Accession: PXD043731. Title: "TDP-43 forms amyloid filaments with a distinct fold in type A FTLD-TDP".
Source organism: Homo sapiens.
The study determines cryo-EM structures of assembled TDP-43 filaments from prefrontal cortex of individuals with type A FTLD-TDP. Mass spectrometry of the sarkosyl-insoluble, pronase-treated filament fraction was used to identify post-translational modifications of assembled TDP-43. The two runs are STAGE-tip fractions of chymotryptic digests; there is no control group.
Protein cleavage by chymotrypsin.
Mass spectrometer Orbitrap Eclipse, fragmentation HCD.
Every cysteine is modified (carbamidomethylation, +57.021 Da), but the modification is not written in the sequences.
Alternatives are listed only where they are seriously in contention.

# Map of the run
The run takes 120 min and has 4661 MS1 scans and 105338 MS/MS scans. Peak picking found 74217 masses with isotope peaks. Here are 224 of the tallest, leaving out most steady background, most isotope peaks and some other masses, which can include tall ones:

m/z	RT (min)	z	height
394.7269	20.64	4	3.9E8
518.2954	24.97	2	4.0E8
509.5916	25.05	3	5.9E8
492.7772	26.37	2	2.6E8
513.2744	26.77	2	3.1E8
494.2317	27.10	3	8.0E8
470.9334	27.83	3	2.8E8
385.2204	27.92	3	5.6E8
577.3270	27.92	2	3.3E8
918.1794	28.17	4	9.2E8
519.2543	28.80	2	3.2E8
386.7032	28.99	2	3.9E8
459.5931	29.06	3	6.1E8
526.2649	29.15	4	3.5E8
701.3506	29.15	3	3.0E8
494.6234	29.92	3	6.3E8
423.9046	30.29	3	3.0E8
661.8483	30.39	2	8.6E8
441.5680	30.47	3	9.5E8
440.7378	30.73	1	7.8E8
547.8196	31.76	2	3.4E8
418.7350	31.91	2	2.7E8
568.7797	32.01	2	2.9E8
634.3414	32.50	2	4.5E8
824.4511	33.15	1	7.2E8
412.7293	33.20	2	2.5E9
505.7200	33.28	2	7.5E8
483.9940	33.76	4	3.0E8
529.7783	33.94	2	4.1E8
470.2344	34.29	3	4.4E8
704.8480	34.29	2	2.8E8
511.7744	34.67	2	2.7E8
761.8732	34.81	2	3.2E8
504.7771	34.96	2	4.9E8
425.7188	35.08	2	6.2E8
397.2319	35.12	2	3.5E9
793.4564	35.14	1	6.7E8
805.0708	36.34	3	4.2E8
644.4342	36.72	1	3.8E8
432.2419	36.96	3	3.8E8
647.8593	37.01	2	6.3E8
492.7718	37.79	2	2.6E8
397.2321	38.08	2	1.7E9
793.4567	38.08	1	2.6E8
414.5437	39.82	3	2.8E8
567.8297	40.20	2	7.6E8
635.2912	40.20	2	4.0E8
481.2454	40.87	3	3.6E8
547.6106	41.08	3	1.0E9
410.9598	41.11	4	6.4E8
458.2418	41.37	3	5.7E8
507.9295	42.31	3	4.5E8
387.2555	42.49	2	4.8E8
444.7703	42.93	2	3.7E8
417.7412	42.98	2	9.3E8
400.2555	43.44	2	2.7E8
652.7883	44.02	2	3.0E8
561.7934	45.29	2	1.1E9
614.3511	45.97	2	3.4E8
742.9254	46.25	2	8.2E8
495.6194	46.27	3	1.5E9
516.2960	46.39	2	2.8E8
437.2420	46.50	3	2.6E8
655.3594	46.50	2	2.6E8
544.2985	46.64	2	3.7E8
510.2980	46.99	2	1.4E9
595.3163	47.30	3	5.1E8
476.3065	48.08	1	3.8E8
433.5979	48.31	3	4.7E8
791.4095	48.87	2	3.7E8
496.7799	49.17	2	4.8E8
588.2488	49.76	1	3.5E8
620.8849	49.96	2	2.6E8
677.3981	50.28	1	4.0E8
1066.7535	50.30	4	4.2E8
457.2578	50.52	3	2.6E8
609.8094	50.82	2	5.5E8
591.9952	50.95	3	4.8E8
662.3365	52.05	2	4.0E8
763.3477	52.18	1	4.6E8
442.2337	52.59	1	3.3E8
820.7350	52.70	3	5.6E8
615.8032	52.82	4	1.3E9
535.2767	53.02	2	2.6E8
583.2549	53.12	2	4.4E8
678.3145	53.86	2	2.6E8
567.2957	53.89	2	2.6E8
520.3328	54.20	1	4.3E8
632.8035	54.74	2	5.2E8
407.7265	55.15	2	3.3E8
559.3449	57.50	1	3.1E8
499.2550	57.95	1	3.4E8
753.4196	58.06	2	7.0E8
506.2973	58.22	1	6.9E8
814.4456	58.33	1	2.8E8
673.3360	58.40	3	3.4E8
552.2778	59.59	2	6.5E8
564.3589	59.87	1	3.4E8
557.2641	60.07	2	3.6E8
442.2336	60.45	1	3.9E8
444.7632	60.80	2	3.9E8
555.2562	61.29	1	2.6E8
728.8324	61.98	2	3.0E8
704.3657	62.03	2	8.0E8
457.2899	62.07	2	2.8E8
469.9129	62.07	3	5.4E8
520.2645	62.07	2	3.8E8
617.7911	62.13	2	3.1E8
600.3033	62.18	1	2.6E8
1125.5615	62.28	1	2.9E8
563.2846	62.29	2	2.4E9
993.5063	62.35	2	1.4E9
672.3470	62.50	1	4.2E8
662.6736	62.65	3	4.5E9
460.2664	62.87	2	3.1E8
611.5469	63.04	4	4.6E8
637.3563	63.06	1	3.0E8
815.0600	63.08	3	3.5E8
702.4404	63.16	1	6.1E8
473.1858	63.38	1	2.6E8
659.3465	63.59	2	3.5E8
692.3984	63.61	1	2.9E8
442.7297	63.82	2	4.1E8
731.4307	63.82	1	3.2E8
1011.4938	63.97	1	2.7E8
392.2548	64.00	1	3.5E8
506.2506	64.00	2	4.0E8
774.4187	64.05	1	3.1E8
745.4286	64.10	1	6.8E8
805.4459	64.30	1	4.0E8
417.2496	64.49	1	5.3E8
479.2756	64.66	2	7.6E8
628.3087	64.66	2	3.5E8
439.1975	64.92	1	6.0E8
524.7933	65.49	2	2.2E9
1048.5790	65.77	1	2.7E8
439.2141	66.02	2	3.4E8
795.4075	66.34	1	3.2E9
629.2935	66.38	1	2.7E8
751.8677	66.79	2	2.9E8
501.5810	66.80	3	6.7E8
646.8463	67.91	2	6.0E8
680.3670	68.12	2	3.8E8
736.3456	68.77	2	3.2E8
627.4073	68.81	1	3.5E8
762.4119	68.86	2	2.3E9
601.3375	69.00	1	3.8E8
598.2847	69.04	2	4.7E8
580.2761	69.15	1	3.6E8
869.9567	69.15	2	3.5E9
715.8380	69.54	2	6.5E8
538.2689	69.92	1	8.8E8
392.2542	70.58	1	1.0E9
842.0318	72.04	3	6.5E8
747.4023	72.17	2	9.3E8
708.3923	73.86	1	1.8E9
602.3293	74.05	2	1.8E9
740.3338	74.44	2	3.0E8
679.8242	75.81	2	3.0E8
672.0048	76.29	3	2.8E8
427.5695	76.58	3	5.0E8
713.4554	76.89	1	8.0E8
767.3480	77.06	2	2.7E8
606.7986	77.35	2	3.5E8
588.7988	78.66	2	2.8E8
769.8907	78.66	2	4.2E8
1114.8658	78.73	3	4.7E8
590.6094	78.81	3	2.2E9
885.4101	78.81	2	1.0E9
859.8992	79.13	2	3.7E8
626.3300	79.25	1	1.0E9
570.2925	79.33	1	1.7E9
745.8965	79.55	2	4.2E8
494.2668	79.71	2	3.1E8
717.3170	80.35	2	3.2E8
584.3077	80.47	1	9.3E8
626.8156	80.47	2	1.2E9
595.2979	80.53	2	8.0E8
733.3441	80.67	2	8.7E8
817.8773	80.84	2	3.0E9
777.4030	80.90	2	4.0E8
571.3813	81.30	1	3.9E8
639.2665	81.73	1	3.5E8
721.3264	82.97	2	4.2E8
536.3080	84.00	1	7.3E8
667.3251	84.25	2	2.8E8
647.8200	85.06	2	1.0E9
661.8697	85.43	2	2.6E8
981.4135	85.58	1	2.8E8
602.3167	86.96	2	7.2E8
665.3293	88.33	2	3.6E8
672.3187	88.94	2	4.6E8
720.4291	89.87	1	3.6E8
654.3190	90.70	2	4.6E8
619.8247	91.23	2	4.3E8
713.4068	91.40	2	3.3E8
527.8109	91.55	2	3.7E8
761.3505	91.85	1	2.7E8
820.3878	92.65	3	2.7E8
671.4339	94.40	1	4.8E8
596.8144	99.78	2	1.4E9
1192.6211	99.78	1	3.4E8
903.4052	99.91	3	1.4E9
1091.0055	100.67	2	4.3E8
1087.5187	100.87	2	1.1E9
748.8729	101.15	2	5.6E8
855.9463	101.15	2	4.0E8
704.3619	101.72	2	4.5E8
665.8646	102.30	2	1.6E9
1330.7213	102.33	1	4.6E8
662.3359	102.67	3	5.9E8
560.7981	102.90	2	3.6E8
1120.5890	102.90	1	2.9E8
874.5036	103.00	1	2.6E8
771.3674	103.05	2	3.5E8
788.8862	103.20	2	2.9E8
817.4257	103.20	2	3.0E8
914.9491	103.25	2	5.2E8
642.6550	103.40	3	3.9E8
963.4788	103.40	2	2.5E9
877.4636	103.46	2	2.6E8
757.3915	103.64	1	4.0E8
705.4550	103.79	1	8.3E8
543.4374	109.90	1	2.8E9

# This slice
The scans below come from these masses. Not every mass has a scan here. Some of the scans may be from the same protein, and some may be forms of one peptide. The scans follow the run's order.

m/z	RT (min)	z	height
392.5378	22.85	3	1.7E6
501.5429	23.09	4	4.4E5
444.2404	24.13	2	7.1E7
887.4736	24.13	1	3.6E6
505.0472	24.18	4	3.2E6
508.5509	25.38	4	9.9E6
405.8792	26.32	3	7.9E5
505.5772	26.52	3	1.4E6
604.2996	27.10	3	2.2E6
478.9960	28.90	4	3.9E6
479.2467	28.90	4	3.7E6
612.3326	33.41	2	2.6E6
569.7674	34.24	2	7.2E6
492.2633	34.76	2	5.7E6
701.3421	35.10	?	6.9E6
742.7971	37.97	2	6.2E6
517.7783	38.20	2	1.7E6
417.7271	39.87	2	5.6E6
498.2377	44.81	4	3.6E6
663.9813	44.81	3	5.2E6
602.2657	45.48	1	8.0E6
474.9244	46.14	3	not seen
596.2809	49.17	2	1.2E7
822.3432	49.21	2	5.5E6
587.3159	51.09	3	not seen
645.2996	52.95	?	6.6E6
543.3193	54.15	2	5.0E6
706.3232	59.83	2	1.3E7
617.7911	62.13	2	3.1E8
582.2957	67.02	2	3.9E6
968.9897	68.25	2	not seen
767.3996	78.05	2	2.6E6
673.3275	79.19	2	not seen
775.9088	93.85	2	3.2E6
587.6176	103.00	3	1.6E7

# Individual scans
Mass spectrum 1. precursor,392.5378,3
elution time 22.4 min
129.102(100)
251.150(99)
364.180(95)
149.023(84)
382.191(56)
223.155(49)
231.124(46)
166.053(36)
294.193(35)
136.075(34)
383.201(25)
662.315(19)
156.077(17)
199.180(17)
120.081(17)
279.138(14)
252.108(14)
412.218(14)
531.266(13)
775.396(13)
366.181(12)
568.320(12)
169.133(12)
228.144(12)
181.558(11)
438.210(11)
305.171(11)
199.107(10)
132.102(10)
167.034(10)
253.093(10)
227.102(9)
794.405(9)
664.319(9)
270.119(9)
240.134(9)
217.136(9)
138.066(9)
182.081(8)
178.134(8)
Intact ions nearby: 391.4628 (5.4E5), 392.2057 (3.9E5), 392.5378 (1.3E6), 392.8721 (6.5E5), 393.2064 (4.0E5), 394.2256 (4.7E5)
Assignments:
| m/z | ion |
|---|---|
| 132.102 | y1 |
| 199.107 | internal PE-CO |
| 223.155 | a2 |
| 227.102 | internal PE |
| 251.150 | b2 |
| 252.108 | internal HN |
| 364.180 | b3-H2O |
| 366.181 | y3-NH3 |
| 382.191 | b3 |
| 383.201 | y3 |
| 412.218 | internal PEGK |
| 568.320 | y5 |
| 775.396 | b7-H2O |
Best candidate: HLMPEGKHNL
Probability correct: 0.99
Runners-up: none in contention

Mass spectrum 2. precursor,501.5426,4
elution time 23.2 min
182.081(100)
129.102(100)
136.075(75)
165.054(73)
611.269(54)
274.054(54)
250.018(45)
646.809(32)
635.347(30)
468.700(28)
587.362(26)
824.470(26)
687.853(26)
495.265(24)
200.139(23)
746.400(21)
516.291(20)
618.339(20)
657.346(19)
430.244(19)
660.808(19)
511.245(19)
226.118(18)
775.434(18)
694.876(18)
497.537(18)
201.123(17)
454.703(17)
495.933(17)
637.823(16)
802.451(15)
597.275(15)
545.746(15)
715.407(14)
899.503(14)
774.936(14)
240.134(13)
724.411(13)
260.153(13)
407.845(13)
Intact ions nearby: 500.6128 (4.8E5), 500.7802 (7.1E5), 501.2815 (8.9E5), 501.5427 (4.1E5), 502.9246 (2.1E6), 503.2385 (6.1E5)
Assignments:
| m/z | ion |
|---|---|
| 226.118 | b2-NH3 |
| 430.244 | b12+++ |
| 587.362 | y6 |
| 715.407 | y14-H2O++ |
| 724.411 | y14++ |
| 774.936 | y15++ |
| 775.434 | y15++ isotope |
| 802.451 | y8 |
| 824.470 | y16++ |
| 899.503 | y9 |
Best candidate: KNIVTPRTPPPSQGKGRGL
Probability correct: 0.90
Runners-up: none in contention

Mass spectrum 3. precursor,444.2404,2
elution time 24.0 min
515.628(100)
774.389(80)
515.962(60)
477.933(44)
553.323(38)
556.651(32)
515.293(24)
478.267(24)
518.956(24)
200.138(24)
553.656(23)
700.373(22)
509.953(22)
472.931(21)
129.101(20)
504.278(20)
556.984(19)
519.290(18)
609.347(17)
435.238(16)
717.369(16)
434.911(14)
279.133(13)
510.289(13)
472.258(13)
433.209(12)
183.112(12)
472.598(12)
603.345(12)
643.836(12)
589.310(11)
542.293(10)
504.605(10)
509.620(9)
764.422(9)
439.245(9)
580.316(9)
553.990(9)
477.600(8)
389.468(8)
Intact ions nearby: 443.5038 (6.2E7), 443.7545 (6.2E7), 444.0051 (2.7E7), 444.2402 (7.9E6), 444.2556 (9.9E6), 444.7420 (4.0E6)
Assignments:
| m/z | ion |
|---|---|
| 279.133 | y2 |
| 433.209 | y4 |
| 435.238 | parent-H2O++ |
| 589.310 | y5 |
| 609.347 | b6 |
| 717.369 | y6 |
| 774.389 | y7 |
Best candidate: LGQRPGPY
Probability correct: 0.99
Runners-up: none in contention

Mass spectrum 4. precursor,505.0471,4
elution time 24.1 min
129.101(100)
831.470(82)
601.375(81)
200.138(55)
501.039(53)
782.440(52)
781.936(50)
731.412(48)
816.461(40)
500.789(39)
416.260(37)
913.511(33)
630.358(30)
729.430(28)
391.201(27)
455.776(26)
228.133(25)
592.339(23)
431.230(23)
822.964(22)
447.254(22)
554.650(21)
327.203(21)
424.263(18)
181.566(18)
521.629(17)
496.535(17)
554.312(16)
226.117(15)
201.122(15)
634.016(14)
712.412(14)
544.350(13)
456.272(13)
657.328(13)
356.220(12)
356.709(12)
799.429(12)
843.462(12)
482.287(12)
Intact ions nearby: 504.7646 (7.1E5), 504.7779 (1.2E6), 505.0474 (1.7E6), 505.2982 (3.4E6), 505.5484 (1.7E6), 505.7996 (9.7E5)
Against scan 2, this peptide measures about 14.02 Da heavier. Shifted by that mass, divided by the ion's charge: scan 2's y6 to 601.375, y8 to 816.461, y9 to 913.511, y14++ to 731.412, y15++ to 781.936.
Assignments:
| m/z | ion |
|---|---|
| 200.138 | internal NI-CO |
| 201.122 | internal VT |
| 226.117 | b2-NH3 |
| 228.133 | internal NI |
| 327.203 | b6++ |
| 356.709 | y7-NH3++ |
| 416.260 | y4 |
| 447.254 | b8-NH3++ |
| 455.776 | b8++ |
| 500.789 | parent-NH3++++ |
| 501.039 | parent-NH3++++ isotope |
| 521.629 | y15+++ |
| 544.350 | y5 |
| 554.312 | y11++ |
| 554.650 | y16+++ |
| 592.339 | y17+++ |
| 601.375 | y6 |
| 630.358 | y18+++ |
| 712.412 | y7-NH3 |
| 729.430 | y7 |
| 731.412 | y14++ |
| 781.936 | y15++ |
| 782.440 | y15++ isotope |
| 799.429 | y8-NH3 |
| 816.461 | y8 |
| 822.964 | y16-NH3++ |
| 831.470 | y16++ |
| 913.511 | y9 |
Best candidate: KNIVTPRTPPPSQGKGR[+14.0157]GL
Probability correct: 0.80
Runners-up: none in contention

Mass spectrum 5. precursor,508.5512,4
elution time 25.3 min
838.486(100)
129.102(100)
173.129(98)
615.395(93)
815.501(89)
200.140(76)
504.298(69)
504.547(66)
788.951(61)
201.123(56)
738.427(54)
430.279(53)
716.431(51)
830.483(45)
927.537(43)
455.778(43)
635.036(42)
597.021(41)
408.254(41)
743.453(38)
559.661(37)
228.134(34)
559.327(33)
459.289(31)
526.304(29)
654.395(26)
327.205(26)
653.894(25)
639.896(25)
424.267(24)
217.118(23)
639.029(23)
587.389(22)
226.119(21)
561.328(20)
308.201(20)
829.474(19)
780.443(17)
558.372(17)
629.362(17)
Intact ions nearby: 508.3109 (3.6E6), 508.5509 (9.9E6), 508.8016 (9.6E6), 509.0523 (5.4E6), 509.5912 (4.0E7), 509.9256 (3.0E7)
Compared with scan 2, the neutral mass is about 28.03 Da heavier. Moved by the same mass, divided by the ion's charge: scan 2's y6 to 615.395, y8 to 830.483, y9 to 927.537, y14++ to 738.427, y15++ to 788.951.
Assignments:
| m/z | ion |
|---|---|
| 173.129 | internal VT-CO |
| 200.140 | internal NI-CO |
| 201.123 | internal VT |
| 226.119 | b2-NH3 |
| 228.134 | internal NI |
| 308.201 | y6++ |
| 327.205 | b6++ |
| 430.279 | y4 |
| 455.778 | b8++ |
| 526.304 | y15+++ |
| 558.372 | y5 |
| 559.327 | y16+++ |
| 559.661 | y16+++ isotope |
| 561.328 | y11++ |
| 597.021 | y17+++ |
| 615.395 | y6 |
| 635.036 | y18+++ |
| 738.427 | y14++ |
| 743.453 | y7 |
| 780.443 | y15-NH3++ |
| 788.951 | y15++ |
| 829.474 | y16-H2O++ |
| 830.483 | y8 |
| 838.486 | y16++ |
| 927.537 | y9 |
Best candidate: KNIVTPRTPPPSQGKGR[+28.0313]GL
Probability correct: 0.80
Runners-up: none in contention

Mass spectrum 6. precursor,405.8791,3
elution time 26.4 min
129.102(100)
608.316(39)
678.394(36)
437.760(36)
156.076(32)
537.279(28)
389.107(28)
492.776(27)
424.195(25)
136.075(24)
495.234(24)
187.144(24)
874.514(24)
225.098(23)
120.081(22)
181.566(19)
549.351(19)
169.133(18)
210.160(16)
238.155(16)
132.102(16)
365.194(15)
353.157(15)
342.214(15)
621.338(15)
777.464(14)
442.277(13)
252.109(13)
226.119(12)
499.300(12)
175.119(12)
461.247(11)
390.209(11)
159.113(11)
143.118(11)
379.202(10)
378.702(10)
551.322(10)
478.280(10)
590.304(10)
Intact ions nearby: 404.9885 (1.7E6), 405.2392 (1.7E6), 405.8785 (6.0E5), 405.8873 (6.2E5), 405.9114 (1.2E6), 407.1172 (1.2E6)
Assignments:
| m/z | ion |
|---|---|
| 120.081 | imm. F |
| 225.098 | b2 |
| 353.157 | b3 |
| 424.195 | b4 |
| 495.234 | b5 |
| 537.279 | y4 |
| 590.304 | b6-H2O |
| 608.316 | b6 |
Best candidate: SHQAAIASQRF
Probability correct: 0.99
Runners-up: none in contention

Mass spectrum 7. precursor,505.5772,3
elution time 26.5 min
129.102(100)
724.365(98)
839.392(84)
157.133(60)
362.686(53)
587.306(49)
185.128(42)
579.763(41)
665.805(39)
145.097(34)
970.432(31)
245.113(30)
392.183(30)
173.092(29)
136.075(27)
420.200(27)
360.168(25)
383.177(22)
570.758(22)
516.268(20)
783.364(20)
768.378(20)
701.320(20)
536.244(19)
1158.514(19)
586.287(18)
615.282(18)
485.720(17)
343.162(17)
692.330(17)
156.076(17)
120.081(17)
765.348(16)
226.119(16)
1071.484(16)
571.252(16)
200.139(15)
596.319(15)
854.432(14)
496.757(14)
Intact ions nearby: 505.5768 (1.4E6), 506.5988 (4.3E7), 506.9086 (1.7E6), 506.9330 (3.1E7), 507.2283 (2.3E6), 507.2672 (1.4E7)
Assignments:
| m/z | ion |
|---|---|
| 120.081 | imm. F |
| 145.097 | internal AT-CO |
| 157.133 | a2 |
| 173.092 | internal AT |
| 185.128 | b2 |
| 360.168 | y3 |
| 362.686 | y6++ |
| 420.200 | y7++ |
| 485.720 | y8++ |
| 516.268 | y4 |
| 536.244 | y9++ |
| 570.758 | y10-H2O++ |
| 571.252 | y10-NH3++ |
| 579.763 | y10++ |
| 587.306 | y5 |
| 615.282 | y11++ |
| 665.805 | y12++ |
| 701.320 | y13++ |
| 724.365 | y6 |
| 839.392 | y7 |
| 970.432 | y8 |
| 1071.484 | y9 |
| 1158.514 | y10 |
Best candidate: LATASTMDHARHGF
Probability correct: 0.99
Runners-up: none in contention

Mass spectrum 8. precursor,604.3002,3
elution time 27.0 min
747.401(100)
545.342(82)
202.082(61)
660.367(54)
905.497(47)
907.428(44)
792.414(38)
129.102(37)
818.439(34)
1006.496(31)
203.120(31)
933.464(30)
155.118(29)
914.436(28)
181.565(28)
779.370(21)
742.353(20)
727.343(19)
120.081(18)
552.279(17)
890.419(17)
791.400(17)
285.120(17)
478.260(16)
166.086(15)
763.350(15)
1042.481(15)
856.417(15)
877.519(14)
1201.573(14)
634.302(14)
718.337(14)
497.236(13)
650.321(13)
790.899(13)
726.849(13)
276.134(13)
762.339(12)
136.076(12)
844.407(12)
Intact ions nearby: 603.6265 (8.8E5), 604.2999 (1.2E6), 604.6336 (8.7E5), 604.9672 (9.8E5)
Assignments:
| m/z | ion |
|---|---|
| 203.120 | a2 |
| 478.260 | b4-H2O |
| 497.236 | b9++ |
| 545.342 | y5 |
| 660.367 | y6 |
| 718.337 | y14-NH3++ |
| 726.849 | y14++ |
| 747.401 | y7 |
| 762.339 | b15++ |
| 790.899 | y15++ |
| 791.400 | y15++ isotope |
| 818.439 | y8 |
| 856.417 | y16++ |
| 933.464 | y9 |
| 1201.573 | y12 |
Best candidate: VMKHNGPNDASDGTVRL
Probability correct: 0.99
Runners-up: none in contention

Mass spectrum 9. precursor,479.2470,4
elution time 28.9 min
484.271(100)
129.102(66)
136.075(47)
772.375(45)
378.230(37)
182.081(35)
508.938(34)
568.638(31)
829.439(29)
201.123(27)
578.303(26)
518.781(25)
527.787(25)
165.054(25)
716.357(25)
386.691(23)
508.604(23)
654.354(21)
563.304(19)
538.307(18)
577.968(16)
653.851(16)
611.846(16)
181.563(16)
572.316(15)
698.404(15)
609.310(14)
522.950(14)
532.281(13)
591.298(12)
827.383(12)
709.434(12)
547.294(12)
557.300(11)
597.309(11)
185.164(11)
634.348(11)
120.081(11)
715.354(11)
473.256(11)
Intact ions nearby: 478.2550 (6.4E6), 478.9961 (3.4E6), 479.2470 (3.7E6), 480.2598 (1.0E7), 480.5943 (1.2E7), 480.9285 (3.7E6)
Assignments:
| m/z | ion |
|---|---|
| 136.075 | imm. Y |
| 182.081 | y1 |
| 201.123 | internal IS |
| 378.230 | b6++ |
| 386.691 | y6++ |
| 484.271 | b8++ |
| 508.604 | b13+++ |
| 508.938 | b13+++ isotope |
| 518.781 | b9-H2O++ |
| 527.787 | b9++ |
| 532.281 | b14+++ |
| 538.307 | b4-NH3 |
| 577.968 | b15+++ |
| 578.303 | b15+++ isotope |
| 591.298 | internal PERAH |
| 772.375 | y6 |
Best candidate: RRLEISPDSSPERAHY as its M+1 isotope
Probability correct: 0.90
Runners-up: none in contention

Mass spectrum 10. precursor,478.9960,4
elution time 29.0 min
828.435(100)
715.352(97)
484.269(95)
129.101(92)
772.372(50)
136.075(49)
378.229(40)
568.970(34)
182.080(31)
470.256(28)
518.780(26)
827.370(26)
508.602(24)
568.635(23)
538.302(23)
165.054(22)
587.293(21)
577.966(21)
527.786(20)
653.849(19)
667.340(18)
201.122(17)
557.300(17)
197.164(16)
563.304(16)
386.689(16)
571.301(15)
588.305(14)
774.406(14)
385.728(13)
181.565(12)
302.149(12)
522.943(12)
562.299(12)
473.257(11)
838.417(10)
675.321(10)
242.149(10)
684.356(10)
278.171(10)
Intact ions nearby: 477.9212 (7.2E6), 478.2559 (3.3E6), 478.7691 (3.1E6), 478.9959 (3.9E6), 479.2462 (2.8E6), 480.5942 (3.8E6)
Assignments:
| m/z | ion |
|---|---|
| 136.075 | imm. Y |
| 182.080 | y1 |
| 201.122 | internal IS |
| 278.171 | b4++ |
| 378.229 | b6++ |
| 386.689 | y6++ |
| 484.269 | b8++ |
| 508.602 | b13+++ |
| 518.780 | b9-H2O++ |
| 527.786 | b9++ |
| 562.299 | b10-H2O++ |
| 571.301 | b10++ |
| 577.966 | b15+++ |
| 675.321 | y5 |
| 772.372 | y6 |
Best candidate: RRLEISPDSSPERAHY
Probability correct: 0.99
Runners-up: none in contention

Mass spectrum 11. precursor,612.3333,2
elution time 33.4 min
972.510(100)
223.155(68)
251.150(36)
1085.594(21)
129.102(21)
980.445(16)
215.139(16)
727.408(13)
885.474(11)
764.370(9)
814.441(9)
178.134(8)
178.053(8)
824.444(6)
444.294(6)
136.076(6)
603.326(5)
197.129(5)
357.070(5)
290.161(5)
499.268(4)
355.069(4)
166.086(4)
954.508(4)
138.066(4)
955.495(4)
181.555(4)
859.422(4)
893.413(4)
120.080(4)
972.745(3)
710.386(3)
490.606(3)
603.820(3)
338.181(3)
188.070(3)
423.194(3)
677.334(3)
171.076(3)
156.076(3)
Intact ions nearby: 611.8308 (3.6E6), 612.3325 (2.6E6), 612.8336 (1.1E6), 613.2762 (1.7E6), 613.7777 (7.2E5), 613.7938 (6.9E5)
Assignments:
| m/z | ion |
|---|---|
| 223.155 | a2 |
| 251.150 | b2 |
| 338.181 | b3 |
| 444.294 | y4 |
| 710.386 | y7-NH3 |
| 727.408 | y7 |
| 814.441 | y8 |
| 885.474 | y9 |
| 954.508 | y10-H2O |
| 972.510 | y10 |
| 1085.594 | y11 |
Best candidate: HISASPADRGVL as its M+1 isotope
Probability correct: 0.99
Runners-up: none in contention

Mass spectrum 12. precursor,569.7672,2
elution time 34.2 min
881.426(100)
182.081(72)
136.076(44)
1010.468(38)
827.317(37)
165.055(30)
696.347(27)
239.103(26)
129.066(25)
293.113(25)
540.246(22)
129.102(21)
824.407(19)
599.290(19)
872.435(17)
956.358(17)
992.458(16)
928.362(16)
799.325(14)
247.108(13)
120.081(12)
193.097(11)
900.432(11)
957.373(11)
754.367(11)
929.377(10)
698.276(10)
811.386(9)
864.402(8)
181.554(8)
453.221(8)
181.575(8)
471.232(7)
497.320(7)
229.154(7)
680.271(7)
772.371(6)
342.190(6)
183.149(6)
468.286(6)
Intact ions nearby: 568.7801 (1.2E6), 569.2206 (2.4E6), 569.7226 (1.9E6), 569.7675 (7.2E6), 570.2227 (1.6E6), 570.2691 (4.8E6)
Assignments:
| m/z | ion |
|---|---|
| 120.081 | imm. F |
| 129.066 | b2 |
| 136.076 | imm. Y |
| 182.081 | y1 |
| 239.103 | y2 |
| 342.190 | internal GQR |
| 471.232 | internal EGQR |
| 540.246 | y5 |
| 599.290 | b6 |
| 696.347 | b7 |
| 824.407 | y7 |
| 864.402 | y8-NH3 |
| 872.435 | a9 |
| 881.426 | y8 |
| 900.432 | b9 |
| 992.458 | y9-H2O |
| 1010.468 | y9 |
Best candidate: GAEGQRPGFGY
Probability correct: 0.99
Runners-up: none in contention

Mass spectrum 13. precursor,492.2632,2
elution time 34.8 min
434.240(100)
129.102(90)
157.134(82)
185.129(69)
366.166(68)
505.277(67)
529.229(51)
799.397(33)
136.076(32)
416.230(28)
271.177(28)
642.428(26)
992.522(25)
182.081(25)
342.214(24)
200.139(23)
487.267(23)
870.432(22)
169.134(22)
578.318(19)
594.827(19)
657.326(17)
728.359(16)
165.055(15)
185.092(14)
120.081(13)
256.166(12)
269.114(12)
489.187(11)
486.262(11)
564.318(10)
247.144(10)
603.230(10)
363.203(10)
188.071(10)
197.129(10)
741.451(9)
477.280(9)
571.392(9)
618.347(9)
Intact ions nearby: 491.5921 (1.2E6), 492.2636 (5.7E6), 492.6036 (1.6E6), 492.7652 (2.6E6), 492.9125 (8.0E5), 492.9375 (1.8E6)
Assignments:
| m/z | ion |
|---|---|
| 136.076 | imm. Y |
| 157.134 | a2 |
| 182.081 | y1 |
| 185.092 | internal PS |
| 185.129 | b2 |
| 200.139 | internal AK |
| 256.166 | b3 |
| 269.114 | y2 |
| 271.177 | internal AAK |
| 342.214 | internal AAAK |
| 363.203 | internal AKY |
| 366.166 | y3 |
| 434.240 | internal AAKY |
| 529.229 | y4 |
| 657.326 | y5 |
| 728.359 | y6 |
| 799.397 | y7 |
| 870.432 | y8 |
Best candidate: IAAAKYPSY
Probability correct: 0.99
Runners-up: none in contention

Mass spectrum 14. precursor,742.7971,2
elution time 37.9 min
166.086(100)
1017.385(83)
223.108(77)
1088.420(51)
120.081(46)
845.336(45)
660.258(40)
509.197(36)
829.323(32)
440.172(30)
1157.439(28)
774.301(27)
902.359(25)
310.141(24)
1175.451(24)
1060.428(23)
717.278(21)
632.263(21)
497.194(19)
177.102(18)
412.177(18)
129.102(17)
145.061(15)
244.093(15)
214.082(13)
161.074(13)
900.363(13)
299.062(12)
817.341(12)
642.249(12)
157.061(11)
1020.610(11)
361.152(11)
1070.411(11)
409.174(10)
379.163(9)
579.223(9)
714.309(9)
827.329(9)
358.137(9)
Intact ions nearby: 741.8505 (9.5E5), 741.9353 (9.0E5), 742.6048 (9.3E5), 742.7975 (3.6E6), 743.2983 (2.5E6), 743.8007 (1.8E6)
Assignments:
| m/z | ion |
|---|---|
| 120.081 | imm. F |
| 145.061 | internal SG |
| 161.074 | a2 |
| 166.086 | y1 |
| 223.108 | y2 |
| 244.093 | internal AGD |
| 310.141 | y3 |
| 379.163 | y4-H2O |
| 412.177 | a5 |
| 440.172 | b5 |
| 497.194 | b6 |
| 509.197 | b12++ |
| 579.223 | b14-H2O++ |
| 632.263 | a7 |
| 642.249 | b7-H2O |
| 660.258 | b7 |
| 717.278 | b8 |
| 774.301 | b9 |
| 817.341 | a10 |
| 827.329 | b10-H2O |
| 845.336 | b10 |
| 902.359 | b11 |
| 1017.385 | b12 |
| 1060.428 | a13 |
| 1070.411 | b13-H2O |
| 1088.420 | b13 |
| 1157.439 | b14-H2O |
| 1175.451 | b14 |
Best candidate: GMGGHGYGGAGDASSGF
Probability correct: 0.99
Runners-up: none in contention

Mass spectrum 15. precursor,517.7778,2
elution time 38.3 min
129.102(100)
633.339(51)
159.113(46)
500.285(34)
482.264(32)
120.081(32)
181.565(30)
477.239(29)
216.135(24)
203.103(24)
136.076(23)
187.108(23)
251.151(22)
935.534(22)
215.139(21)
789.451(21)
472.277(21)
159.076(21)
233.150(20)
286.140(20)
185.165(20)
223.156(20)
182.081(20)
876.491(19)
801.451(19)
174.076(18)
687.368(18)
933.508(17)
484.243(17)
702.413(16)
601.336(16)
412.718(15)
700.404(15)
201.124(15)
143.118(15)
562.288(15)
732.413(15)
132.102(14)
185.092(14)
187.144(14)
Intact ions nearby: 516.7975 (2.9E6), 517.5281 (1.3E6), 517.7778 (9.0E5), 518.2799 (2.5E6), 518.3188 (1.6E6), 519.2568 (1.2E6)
Assignments:
| m/z | ion |
|---|---|
| 132.102 | y1 |
| 159.076 | b2 |
| 702.413 | y6 |
| 789.451 | y7 |
| 876.491 | y8 |
| 933.508 | y9 |
Best candidate: TGSSDSRVIL
Probability correct: 0.90
Runners-up: none in contention

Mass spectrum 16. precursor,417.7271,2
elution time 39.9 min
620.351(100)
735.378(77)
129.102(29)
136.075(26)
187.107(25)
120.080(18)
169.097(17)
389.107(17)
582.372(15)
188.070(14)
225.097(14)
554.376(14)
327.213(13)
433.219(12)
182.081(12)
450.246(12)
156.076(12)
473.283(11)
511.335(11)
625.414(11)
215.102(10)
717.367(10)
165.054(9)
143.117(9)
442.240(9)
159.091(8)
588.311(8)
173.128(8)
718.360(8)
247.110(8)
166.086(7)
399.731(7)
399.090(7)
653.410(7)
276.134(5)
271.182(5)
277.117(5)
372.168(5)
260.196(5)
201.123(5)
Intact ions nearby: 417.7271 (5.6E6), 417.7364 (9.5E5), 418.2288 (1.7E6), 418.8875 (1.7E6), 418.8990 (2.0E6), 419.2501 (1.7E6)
Assignments:
| m/z | ion |
|---|---|
| 120.080 | imm. F |
| 166.086 | y1 |
| 187.107 | a2 |
| 215.102 | b2 |
| 276.134 | y2-H2O |
| 277.117 | y2-NH3 |
| 327.213 | internal GIR |
| 433.219 | y3-NH3 |
| 442.240 | internal DGIR |
| 450.246 | y3 |
| 620.351 | y5 |
| 717.367 | y6-H2O |
| 735.378 | y6 |
Best candidate: VDGIRQF
Probability correct: 0.99
Runners-up: none in contention

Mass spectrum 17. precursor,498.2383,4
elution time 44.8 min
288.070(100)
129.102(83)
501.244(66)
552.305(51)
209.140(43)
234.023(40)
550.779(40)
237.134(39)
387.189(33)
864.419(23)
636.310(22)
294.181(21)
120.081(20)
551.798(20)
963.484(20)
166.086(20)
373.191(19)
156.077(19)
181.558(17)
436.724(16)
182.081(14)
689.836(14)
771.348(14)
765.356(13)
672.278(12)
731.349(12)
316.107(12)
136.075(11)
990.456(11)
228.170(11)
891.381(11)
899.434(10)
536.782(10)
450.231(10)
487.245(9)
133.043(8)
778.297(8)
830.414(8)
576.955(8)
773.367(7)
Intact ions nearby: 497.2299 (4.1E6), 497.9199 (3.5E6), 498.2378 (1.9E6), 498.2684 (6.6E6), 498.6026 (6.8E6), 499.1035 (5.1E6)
Assignments:
| m/z | ion |
|---|---|
| 133.043 | imm. C(cam) |
| 156.077 | y1 |
| 316.107 | y2 |
| 576.955 | y14+++ |
| 672.278 | y5 |
| 771.348 | y6 |
| 899.434 | y7 |
Best candidate: TCCSRDVIVKVDQICH
Probability correct: 0.90
Runners-up: none in contention

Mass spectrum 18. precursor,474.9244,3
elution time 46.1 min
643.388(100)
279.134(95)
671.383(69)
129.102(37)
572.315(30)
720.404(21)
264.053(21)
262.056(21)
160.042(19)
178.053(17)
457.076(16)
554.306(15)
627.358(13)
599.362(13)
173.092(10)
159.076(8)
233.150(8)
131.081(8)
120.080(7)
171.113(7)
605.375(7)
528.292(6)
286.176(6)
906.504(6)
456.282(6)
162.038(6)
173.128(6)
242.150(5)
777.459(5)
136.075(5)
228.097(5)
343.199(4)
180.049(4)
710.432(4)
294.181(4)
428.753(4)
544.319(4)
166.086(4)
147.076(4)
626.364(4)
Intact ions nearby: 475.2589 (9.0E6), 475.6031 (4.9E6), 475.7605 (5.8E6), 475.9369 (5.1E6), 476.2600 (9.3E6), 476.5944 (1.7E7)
Assignments:
| m/z | ion |
|---|---|
| 120.080 | imm. F |
| 131.081 | a2 |
| 159.076 | b2 |
| 166.086 | y1 |
| 228.097 | b3-H2O |
| 294.181 | y2 |
| 777.459 | y7 |
| 906.504 | y8 |
Best candidate: ASSASLEGKGQLKF
Probability correct: 0.90
Runners-up: none in contention

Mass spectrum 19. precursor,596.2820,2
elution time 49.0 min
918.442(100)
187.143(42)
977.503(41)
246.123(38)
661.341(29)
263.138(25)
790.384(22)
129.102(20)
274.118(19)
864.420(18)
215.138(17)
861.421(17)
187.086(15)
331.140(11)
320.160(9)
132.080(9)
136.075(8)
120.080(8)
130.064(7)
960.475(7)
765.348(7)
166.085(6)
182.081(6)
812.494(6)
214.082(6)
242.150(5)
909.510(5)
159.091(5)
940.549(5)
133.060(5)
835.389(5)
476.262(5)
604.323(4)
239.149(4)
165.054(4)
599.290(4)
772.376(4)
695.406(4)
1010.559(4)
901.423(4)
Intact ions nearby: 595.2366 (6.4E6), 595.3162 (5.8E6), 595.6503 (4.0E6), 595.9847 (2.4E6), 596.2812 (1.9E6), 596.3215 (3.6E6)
Assignments:
| m/z | ion |
|---|---|
| 120.080 | imm. F |
| 159.091 | imm. W |
| 166.085 | y1 |
| 246.123 | a2 |
| 274.118 | b2 |
| 320.160 | y3 |
| 331.140 | b3 |
| 476.262 | y4 |
| 604.323 | y5 |
| 661.341 | y6 |
| 772.376 | y7-H2O |
| 790.384 | y7 |
| 861.421 | y8 |
| 901.423 | y9-NH3 |
| 918.442 | y9 |
Best candidate: SWGAEGQRPGF
Probability correct: 0.99
Runners-up: none in contention

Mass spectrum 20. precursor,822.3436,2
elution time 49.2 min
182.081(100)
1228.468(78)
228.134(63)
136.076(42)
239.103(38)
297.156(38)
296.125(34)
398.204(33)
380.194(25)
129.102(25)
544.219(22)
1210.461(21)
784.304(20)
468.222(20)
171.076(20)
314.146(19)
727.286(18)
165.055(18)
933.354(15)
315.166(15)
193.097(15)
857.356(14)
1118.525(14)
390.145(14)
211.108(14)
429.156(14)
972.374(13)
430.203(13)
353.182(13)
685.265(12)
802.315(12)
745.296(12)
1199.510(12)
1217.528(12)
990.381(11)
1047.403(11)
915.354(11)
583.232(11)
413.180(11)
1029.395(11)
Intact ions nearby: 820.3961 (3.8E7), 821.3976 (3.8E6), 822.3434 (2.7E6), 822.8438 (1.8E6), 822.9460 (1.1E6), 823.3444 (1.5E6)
Assignments:
| m/z | ion |
|---|---|
| 136.076 | imm. Y |
| 182.081 | y1 |
| 211.108 | b2-NH3 |
| 228.134 | b2 |
| 239.103 | y2 |
| 296.125 | y3 |
| 297.156 | b3-H2O |
| 315.166 | b3 |
| 398.204 | b4-H2O |
| 413.180 | internal PGGGSG |
| 685.265 | y8 |
| 1199.510 | b15-H2O |
| 1210.461 | y15-H2O |
| 1217.528 | b15 |
| 1228.468 | y15 |
Best candidate: LNSTPGGGSGMGGSGMGGY
Probability correct: 0.90
Runners-up: none in contention

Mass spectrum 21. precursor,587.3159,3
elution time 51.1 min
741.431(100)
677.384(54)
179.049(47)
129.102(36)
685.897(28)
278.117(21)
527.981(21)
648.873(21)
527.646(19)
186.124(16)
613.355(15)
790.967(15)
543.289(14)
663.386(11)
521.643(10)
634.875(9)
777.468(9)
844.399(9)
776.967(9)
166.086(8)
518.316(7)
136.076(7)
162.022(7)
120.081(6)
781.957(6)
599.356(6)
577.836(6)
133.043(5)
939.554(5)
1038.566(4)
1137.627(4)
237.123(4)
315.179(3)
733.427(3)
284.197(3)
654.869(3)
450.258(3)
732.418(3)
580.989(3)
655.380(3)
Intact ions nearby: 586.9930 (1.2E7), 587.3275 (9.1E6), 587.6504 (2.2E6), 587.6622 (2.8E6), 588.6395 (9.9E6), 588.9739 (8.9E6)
Assignments:
| m/z | ion |
|---|---|
| 120.081 | imm. F |
| 166.086 | y1 |
| 237.123 | y2 |
| 654.869 | b12++ |
Best candidate: VKDLARPGEITQSQAF
Probability correct: 0.60
Runners-up: none in contention

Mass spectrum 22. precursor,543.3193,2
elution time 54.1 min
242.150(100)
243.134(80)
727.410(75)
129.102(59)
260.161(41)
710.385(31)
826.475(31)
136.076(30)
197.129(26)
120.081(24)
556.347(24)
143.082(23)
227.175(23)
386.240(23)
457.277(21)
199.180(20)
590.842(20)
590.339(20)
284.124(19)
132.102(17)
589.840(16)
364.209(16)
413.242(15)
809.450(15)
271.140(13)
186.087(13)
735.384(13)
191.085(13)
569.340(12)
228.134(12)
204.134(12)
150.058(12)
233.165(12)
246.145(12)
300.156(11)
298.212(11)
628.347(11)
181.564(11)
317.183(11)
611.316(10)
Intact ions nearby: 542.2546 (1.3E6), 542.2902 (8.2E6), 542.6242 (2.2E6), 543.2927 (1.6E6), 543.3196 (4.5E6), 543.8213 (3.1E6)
Assignments:
| m/z | ion |
|---|---|
| 132.102 | y1 |
| 242.150 | y2-H2O |
| 243.134 | y2-NH3 |
| 260.161 | y2 |
| 271.140 | internal VNG |
| 364.209 | b8++ |
| 386.240 | b4 |
| 457.277 | b5 |
| 556.347 | b6 |
| 710.385 | b8-NH3 |
| 727.410 | b8 |
| 809.450 | b9-NH3 |
| 826.475 | b9 |
Best candidate: SAKVAVNGVQL
Probability correct: 0.99
Runners-up: none in contention

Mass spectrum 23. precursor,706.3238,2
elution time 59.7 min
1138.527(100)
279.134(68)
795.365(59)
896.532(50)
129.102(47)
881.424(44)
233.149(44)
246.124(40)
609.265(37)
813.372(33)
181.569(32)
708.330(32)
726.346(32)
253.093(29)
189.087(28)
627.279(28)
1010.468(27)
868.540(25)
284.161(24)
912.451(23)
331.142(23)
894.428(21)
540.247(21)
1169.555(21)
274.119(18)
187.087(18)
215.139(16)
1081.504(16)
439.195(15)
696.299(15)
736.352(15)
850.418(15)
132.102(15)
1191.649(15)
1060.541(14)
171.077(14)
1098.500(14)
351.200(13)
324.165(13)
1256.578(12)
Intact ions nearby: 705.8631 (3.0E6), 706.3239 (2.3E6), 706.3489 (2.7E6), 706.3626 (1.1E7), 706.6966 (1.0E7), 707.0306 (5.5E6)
Compared with scan 19, this peptide measures about 220.08 Da heavier. Recurring here: that scan's b2 and b3. Moved by the same mass: that scan's y3 to 540.247 (y5 here), y6 to 881.424 (y8 here), y7 to 1010.468 (y9 here), y8 to 1081.504 (y10 here), y9 to 1138.527 (y11 here).
Assignments:
| m/z | ion |
|---|---|
| 246.124 | a2 |
| 274.119 | b2 |
| 331.142 | b3 |
| 540.247 | y5 |
| 881.424 | y8 |
| 1010.468 | y9 |
| 1081.504 | y10 |
| 1138.527 | y11 |
Best candidate: SWGAEGQRPGFGY
Probability correct: 0.90
Runners-up: none in contention
Probably co-isolated: VSHDSTVSVADASKSVQVSTL (3+, m/z 706.36): y1 132.102, y2 233.149, b3 324.165, b4 439.195, b7 726.346, b8 813.372, b11 1098.500, b13 1256.578

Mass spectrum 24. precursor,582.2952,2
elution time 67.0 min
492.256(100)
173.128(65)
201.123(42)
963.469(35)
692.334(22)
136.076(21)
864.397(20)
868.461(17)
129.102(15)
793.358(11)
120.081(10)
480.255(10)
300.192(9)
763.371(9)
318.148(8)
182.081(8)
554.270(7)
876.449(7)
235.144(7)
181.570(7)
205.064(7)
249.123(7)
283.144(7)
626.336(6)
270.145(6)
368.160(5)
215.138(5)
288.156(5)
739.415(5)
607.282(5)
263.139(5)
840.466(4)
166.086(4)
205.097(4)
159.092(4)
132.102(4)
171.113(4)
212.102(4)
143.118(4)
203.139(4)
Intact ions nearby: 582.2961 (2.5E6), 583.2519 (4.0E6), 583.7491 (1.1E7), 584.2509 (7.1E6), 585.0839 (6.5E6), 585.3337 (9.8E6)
Assignments:
| m/z | ion |
|---|---|
| 136.076 | imm. Y |
| 143.118 | internal VA-CO |
| 159.092 | imm. W |
| 171.113 | internal VA |
| 173.128 | a2 |
| 182.081 | y1 |
| 201.123 | b2 |
| 300.192 | b3 |
| 492.256 | y4 |
| 607.282 | y5 |
| 793.358 | y6 |
| 864.397 | y7 |
| 963.469 | y8 |
Best candidate: TVVAWDPRGY
Probability correct: 0.99
Runners-up: none in contention

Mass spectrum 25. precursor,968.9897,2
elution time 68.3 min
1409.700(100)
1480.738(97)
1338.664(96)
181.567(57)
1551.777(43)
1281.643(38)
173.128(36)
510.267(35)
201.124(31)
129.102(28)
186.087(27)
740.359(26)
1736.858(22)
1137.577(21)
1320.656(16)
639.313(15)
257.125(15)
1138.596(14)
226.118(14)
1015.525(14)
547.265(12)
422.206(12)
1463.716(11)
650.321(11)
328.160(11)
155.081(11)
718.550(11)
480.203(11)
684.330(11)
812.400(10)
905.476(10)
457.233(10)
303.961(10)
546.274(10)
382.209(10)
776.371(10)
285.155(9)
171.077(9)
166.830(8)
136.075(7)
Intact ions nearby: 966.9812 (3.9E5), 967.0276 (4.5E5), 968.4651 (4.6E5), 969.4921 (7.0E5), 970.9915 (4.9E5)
Assignments:
| m/z | ion |
|---|---|
| 173.128 | a2 |
| 186.087 | internal GQ |
| 201.124 | b2 |
| 257.125 | internal GQA |
| 285.155 | internal VGQ |
| 328.160 | internal GQAA |
| 510.267 | y4 |
| 639.313 | y5 |
| 740.359 | y6 |
| 1281.643 | y12 |
| 1320.656 | y13-H2O |
| 1338.664 | y13 |
| 1409.700 | y14 |
| 1463.716 | y15-NH3 |
| 1480.738 | y15 |
| 1551.777 | y16 |
| 1736.858 | y18 |
Best candidate: TVGQAAAGGSGNLLTERSTF
Probability correct: 0.99
Runners-up: none in contention

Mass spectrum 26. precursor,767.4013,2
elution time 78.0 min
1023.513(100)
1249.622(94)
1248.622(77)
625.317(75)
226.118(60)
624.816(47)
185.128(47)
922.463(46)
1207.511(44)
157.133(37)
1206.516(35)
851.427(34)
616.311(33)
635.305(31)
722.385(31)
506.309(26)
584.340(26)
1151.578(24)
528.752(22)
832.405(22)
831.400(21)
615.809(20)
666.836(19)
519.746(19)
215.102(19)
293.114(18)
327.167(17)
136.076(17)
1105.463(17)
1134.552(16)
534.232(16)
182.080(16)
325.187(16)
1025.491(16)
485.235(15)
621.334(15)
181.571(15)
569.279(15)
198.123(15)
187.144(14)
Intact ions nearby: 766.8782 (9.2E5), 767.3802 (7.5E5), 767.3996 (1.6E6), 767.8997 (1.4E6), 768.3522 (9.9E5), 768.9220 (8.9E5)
Assignments:
| m/z | ion |
|---|---|
| 157.133 | a2 |
| 185.128 | b2 |
| 198.123 | internal PQ-CO |
| 226.118 | internal PQ |
| 327.167 | internal TPQ |
| 506.309 | y4 |
| 615.809 | y11-H2O++ |
| 621.334 | y5 |
| 624.816 | y11++ |
| 722.385 | y6 |
| 851.427 | y7 |
| 922.463 | y8 |
| 1023.513 | y9 |
| 1134.552 | y10-NH3 |
| 1151.578 | y10 |
| 1248.622 | y11 |
| 1249.622 | y11 isotope |
Best candidate: ALTPQTAETDAIRF
Probability correct: 0.99
Runners-up: none in contention

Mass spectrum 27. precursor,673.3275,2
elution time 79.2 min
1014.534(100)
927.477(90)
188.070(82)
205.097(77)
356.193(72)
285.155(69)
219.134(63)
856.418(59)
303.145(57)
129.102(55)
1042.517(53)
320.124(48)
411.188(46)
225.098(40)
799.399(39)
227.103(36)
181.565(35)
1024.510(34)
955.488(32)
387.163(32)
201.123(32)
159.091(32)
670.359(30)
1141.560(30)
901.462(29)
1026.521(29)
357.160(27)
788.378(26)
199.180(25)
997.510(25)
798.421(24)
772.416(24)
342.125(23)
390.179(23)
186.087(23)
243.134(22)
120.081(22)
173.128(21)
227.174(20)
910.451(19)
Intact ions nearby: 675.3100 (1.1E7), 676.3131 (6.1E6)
Assignments:
| m/z | ion |
|---|---|
| 159.091 | imm. W |
| 205.097 | y1 |
| 320.124 | y2 |
| 357.160 | b3 |
| 798.421 | b7 |
| 910.451 | b8-NH3 |
| 927.477 | b8 |
| 1026.521 | b9 |
| 1141.560 | b10 |
Best candidate: CPVKEALEVDW
Probability correct: 0.99
Runners-up: none in contention

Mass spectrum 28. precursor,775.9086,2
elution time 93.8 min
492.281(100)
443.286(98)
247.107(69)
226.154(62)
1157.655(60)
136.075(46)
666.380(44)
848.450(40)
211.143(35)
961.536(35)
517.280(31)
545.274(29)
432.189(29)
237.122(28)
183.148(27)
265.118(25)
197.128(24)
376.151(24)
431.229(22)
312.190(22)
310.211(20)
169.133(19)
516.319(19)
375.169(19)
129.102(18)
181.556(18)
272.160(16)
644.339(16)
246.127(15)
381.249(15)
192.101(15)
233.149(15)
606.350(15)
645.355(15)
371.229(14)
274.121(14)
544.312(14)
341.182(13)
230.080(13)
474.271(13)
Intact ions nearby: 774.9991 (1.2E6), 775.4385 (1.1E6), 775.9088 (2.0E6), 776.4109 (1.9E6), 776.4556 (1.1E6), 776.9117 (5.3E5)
Assignments:
| m/z | ion |
|---|---|
| 136.075 | imm. Y |
| 237.122 | a2 |
| 247.107 | b2-H2O |
| 265.118 | b2 |
| 310.211 | internal PVI |
| 341.182 | internal DPK |
| 376.151 | b3-H2O |
| 381.249 | internal PVIA |
| 474.271 | y4-H2O |
| 492.281 | y4 |
| 848.450 | y8 |
| 961.536 | y9 |
| 1157.655 | y11 |
Best candidate: YTEPVIAGLDPKTF
Probability correct: 0.90
Runners-up: none in contention

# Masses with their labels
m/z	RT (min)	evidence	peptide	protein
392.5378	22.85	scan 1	HLMPEGKHNL	BPHL
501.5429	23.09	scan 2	KNIVTPRTPPPSQGKGRGL	MBP
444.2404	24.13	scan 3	LGQRPGPY	HNRNPH3
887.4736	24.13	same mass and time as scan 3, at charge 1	LGQRPGPY	HNRNPH3
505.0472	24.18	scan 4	KNIVTPRTPPPSQGKGR[+14.0157]GL (uncertain)	MBP, if the peptide is right
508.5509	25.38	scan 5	KNIVTPRTPPPSQGKGR[+28.0313]GL (uncertain)	MBP, if the peptide is right
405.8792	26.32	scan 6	SHQAAIASQRF	VPS26B
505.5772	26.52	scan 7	LATASTMDHARHGF	MBP
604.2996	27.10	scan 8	VMKHNGPNDASDGTVRL	HNRNPH3
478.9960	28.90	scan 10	RRLEISPDSSPERAHY	PKP2
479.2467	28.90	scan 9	RRLEISPDSSPERAHY as its M+1 isotope	PKP2
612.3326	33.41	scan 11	HISASPADRGVL as its M+1 isotope	EIPR1
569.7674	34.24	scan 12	GAEGQRPGFGY	MBP
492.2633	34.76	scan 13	IAAAKYPSY	BPHL
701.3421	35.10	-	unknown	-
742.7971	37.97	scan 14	GMGGHGYGGAGDASSGF	HNRNPH3
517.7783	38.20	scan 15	TGSSDSRVIL	EIPR1
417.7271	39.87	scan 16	VDGIRQF	BPHL
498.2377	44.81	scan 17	TCCSRDVIVKVDQICH	SAE1
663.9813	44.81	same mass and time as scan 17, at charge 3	TCCSRDVIVKVDQICH	SAE1
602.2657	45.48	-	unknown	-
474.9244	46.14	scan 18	ASSASLEGKGQLKF	EIPR1
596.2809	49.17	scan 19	SWGAEGQRPGF	MBP
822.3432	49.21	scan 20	LNSTPGGGSGMGGSGMGGY	HNRNPH3
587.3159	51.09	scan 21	VKDLARPGEITQSQAF (uncertain)	VPS26B, if the peptide is right
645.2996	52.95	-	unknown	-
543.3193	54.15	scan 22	SAKVAVNGVQL	BPHL
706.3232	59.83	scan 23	SWGAEGQRPGFGY	MBP
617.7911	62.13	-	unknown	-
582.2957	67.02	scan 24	TVVAWDPRGY	BPHL
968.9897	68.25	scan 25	TVGQAAAGGSGNLLTERSTF	PKP2
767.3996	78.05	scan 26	ALTPQTAETDAIRF	EIPR1
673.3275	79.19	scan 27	CPVKEALEVDW	SAE1
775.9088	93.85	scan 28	YTEPVIAGLDPKTF	PSMB3
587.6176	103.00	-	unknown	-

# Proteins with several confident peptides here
- Scans 1, 13, 16, 22 and 24: 5 peptides of Serine hydrolase BPHL (BPHL, Q86WA6). These scans cover residues 41-51, 90-99, 147-155, 210-216 and 265-274 of its 291 residues.
- Scans 2, 7, 12, 19 and 23: 5 peptides of Myelin basic protein (MBP, P02686). These scans cover residues 149-162, 225-243 and 249-261 of its 304 residues. Scans 4 and 5 may belong here too.
- Scans 3, 8, 14 and 20: 4 peptides of Heterogeneous nuclear ribonucleoprotein H3 (HNRNPH3, P31942). These scans cover residues 4-20, 107-114, 175-191 and 267-285 of its 346 residues.
- Scans 9, 10 and 25: 2 peptides of Plakophilin-2 (PKP2, Q99959). These scans cover residues 146-161 and 320-339 of its 881 residues.
- Scans 11, 15, 18 and 26: 4 peptides of EARP and GARP complex-interacting protein 1 (EIPR1, Q53HC9). These scans cover residues 17-30, 69-80, 174-187 and 290-299 of its 387 residues.
- Scans 17 and 27: 2 peptides of SUMO-activating enzyme subunit 1 (SAE1, Q9UBE0). These scans cover residues 132-147 and 214-224 of its 346 residues.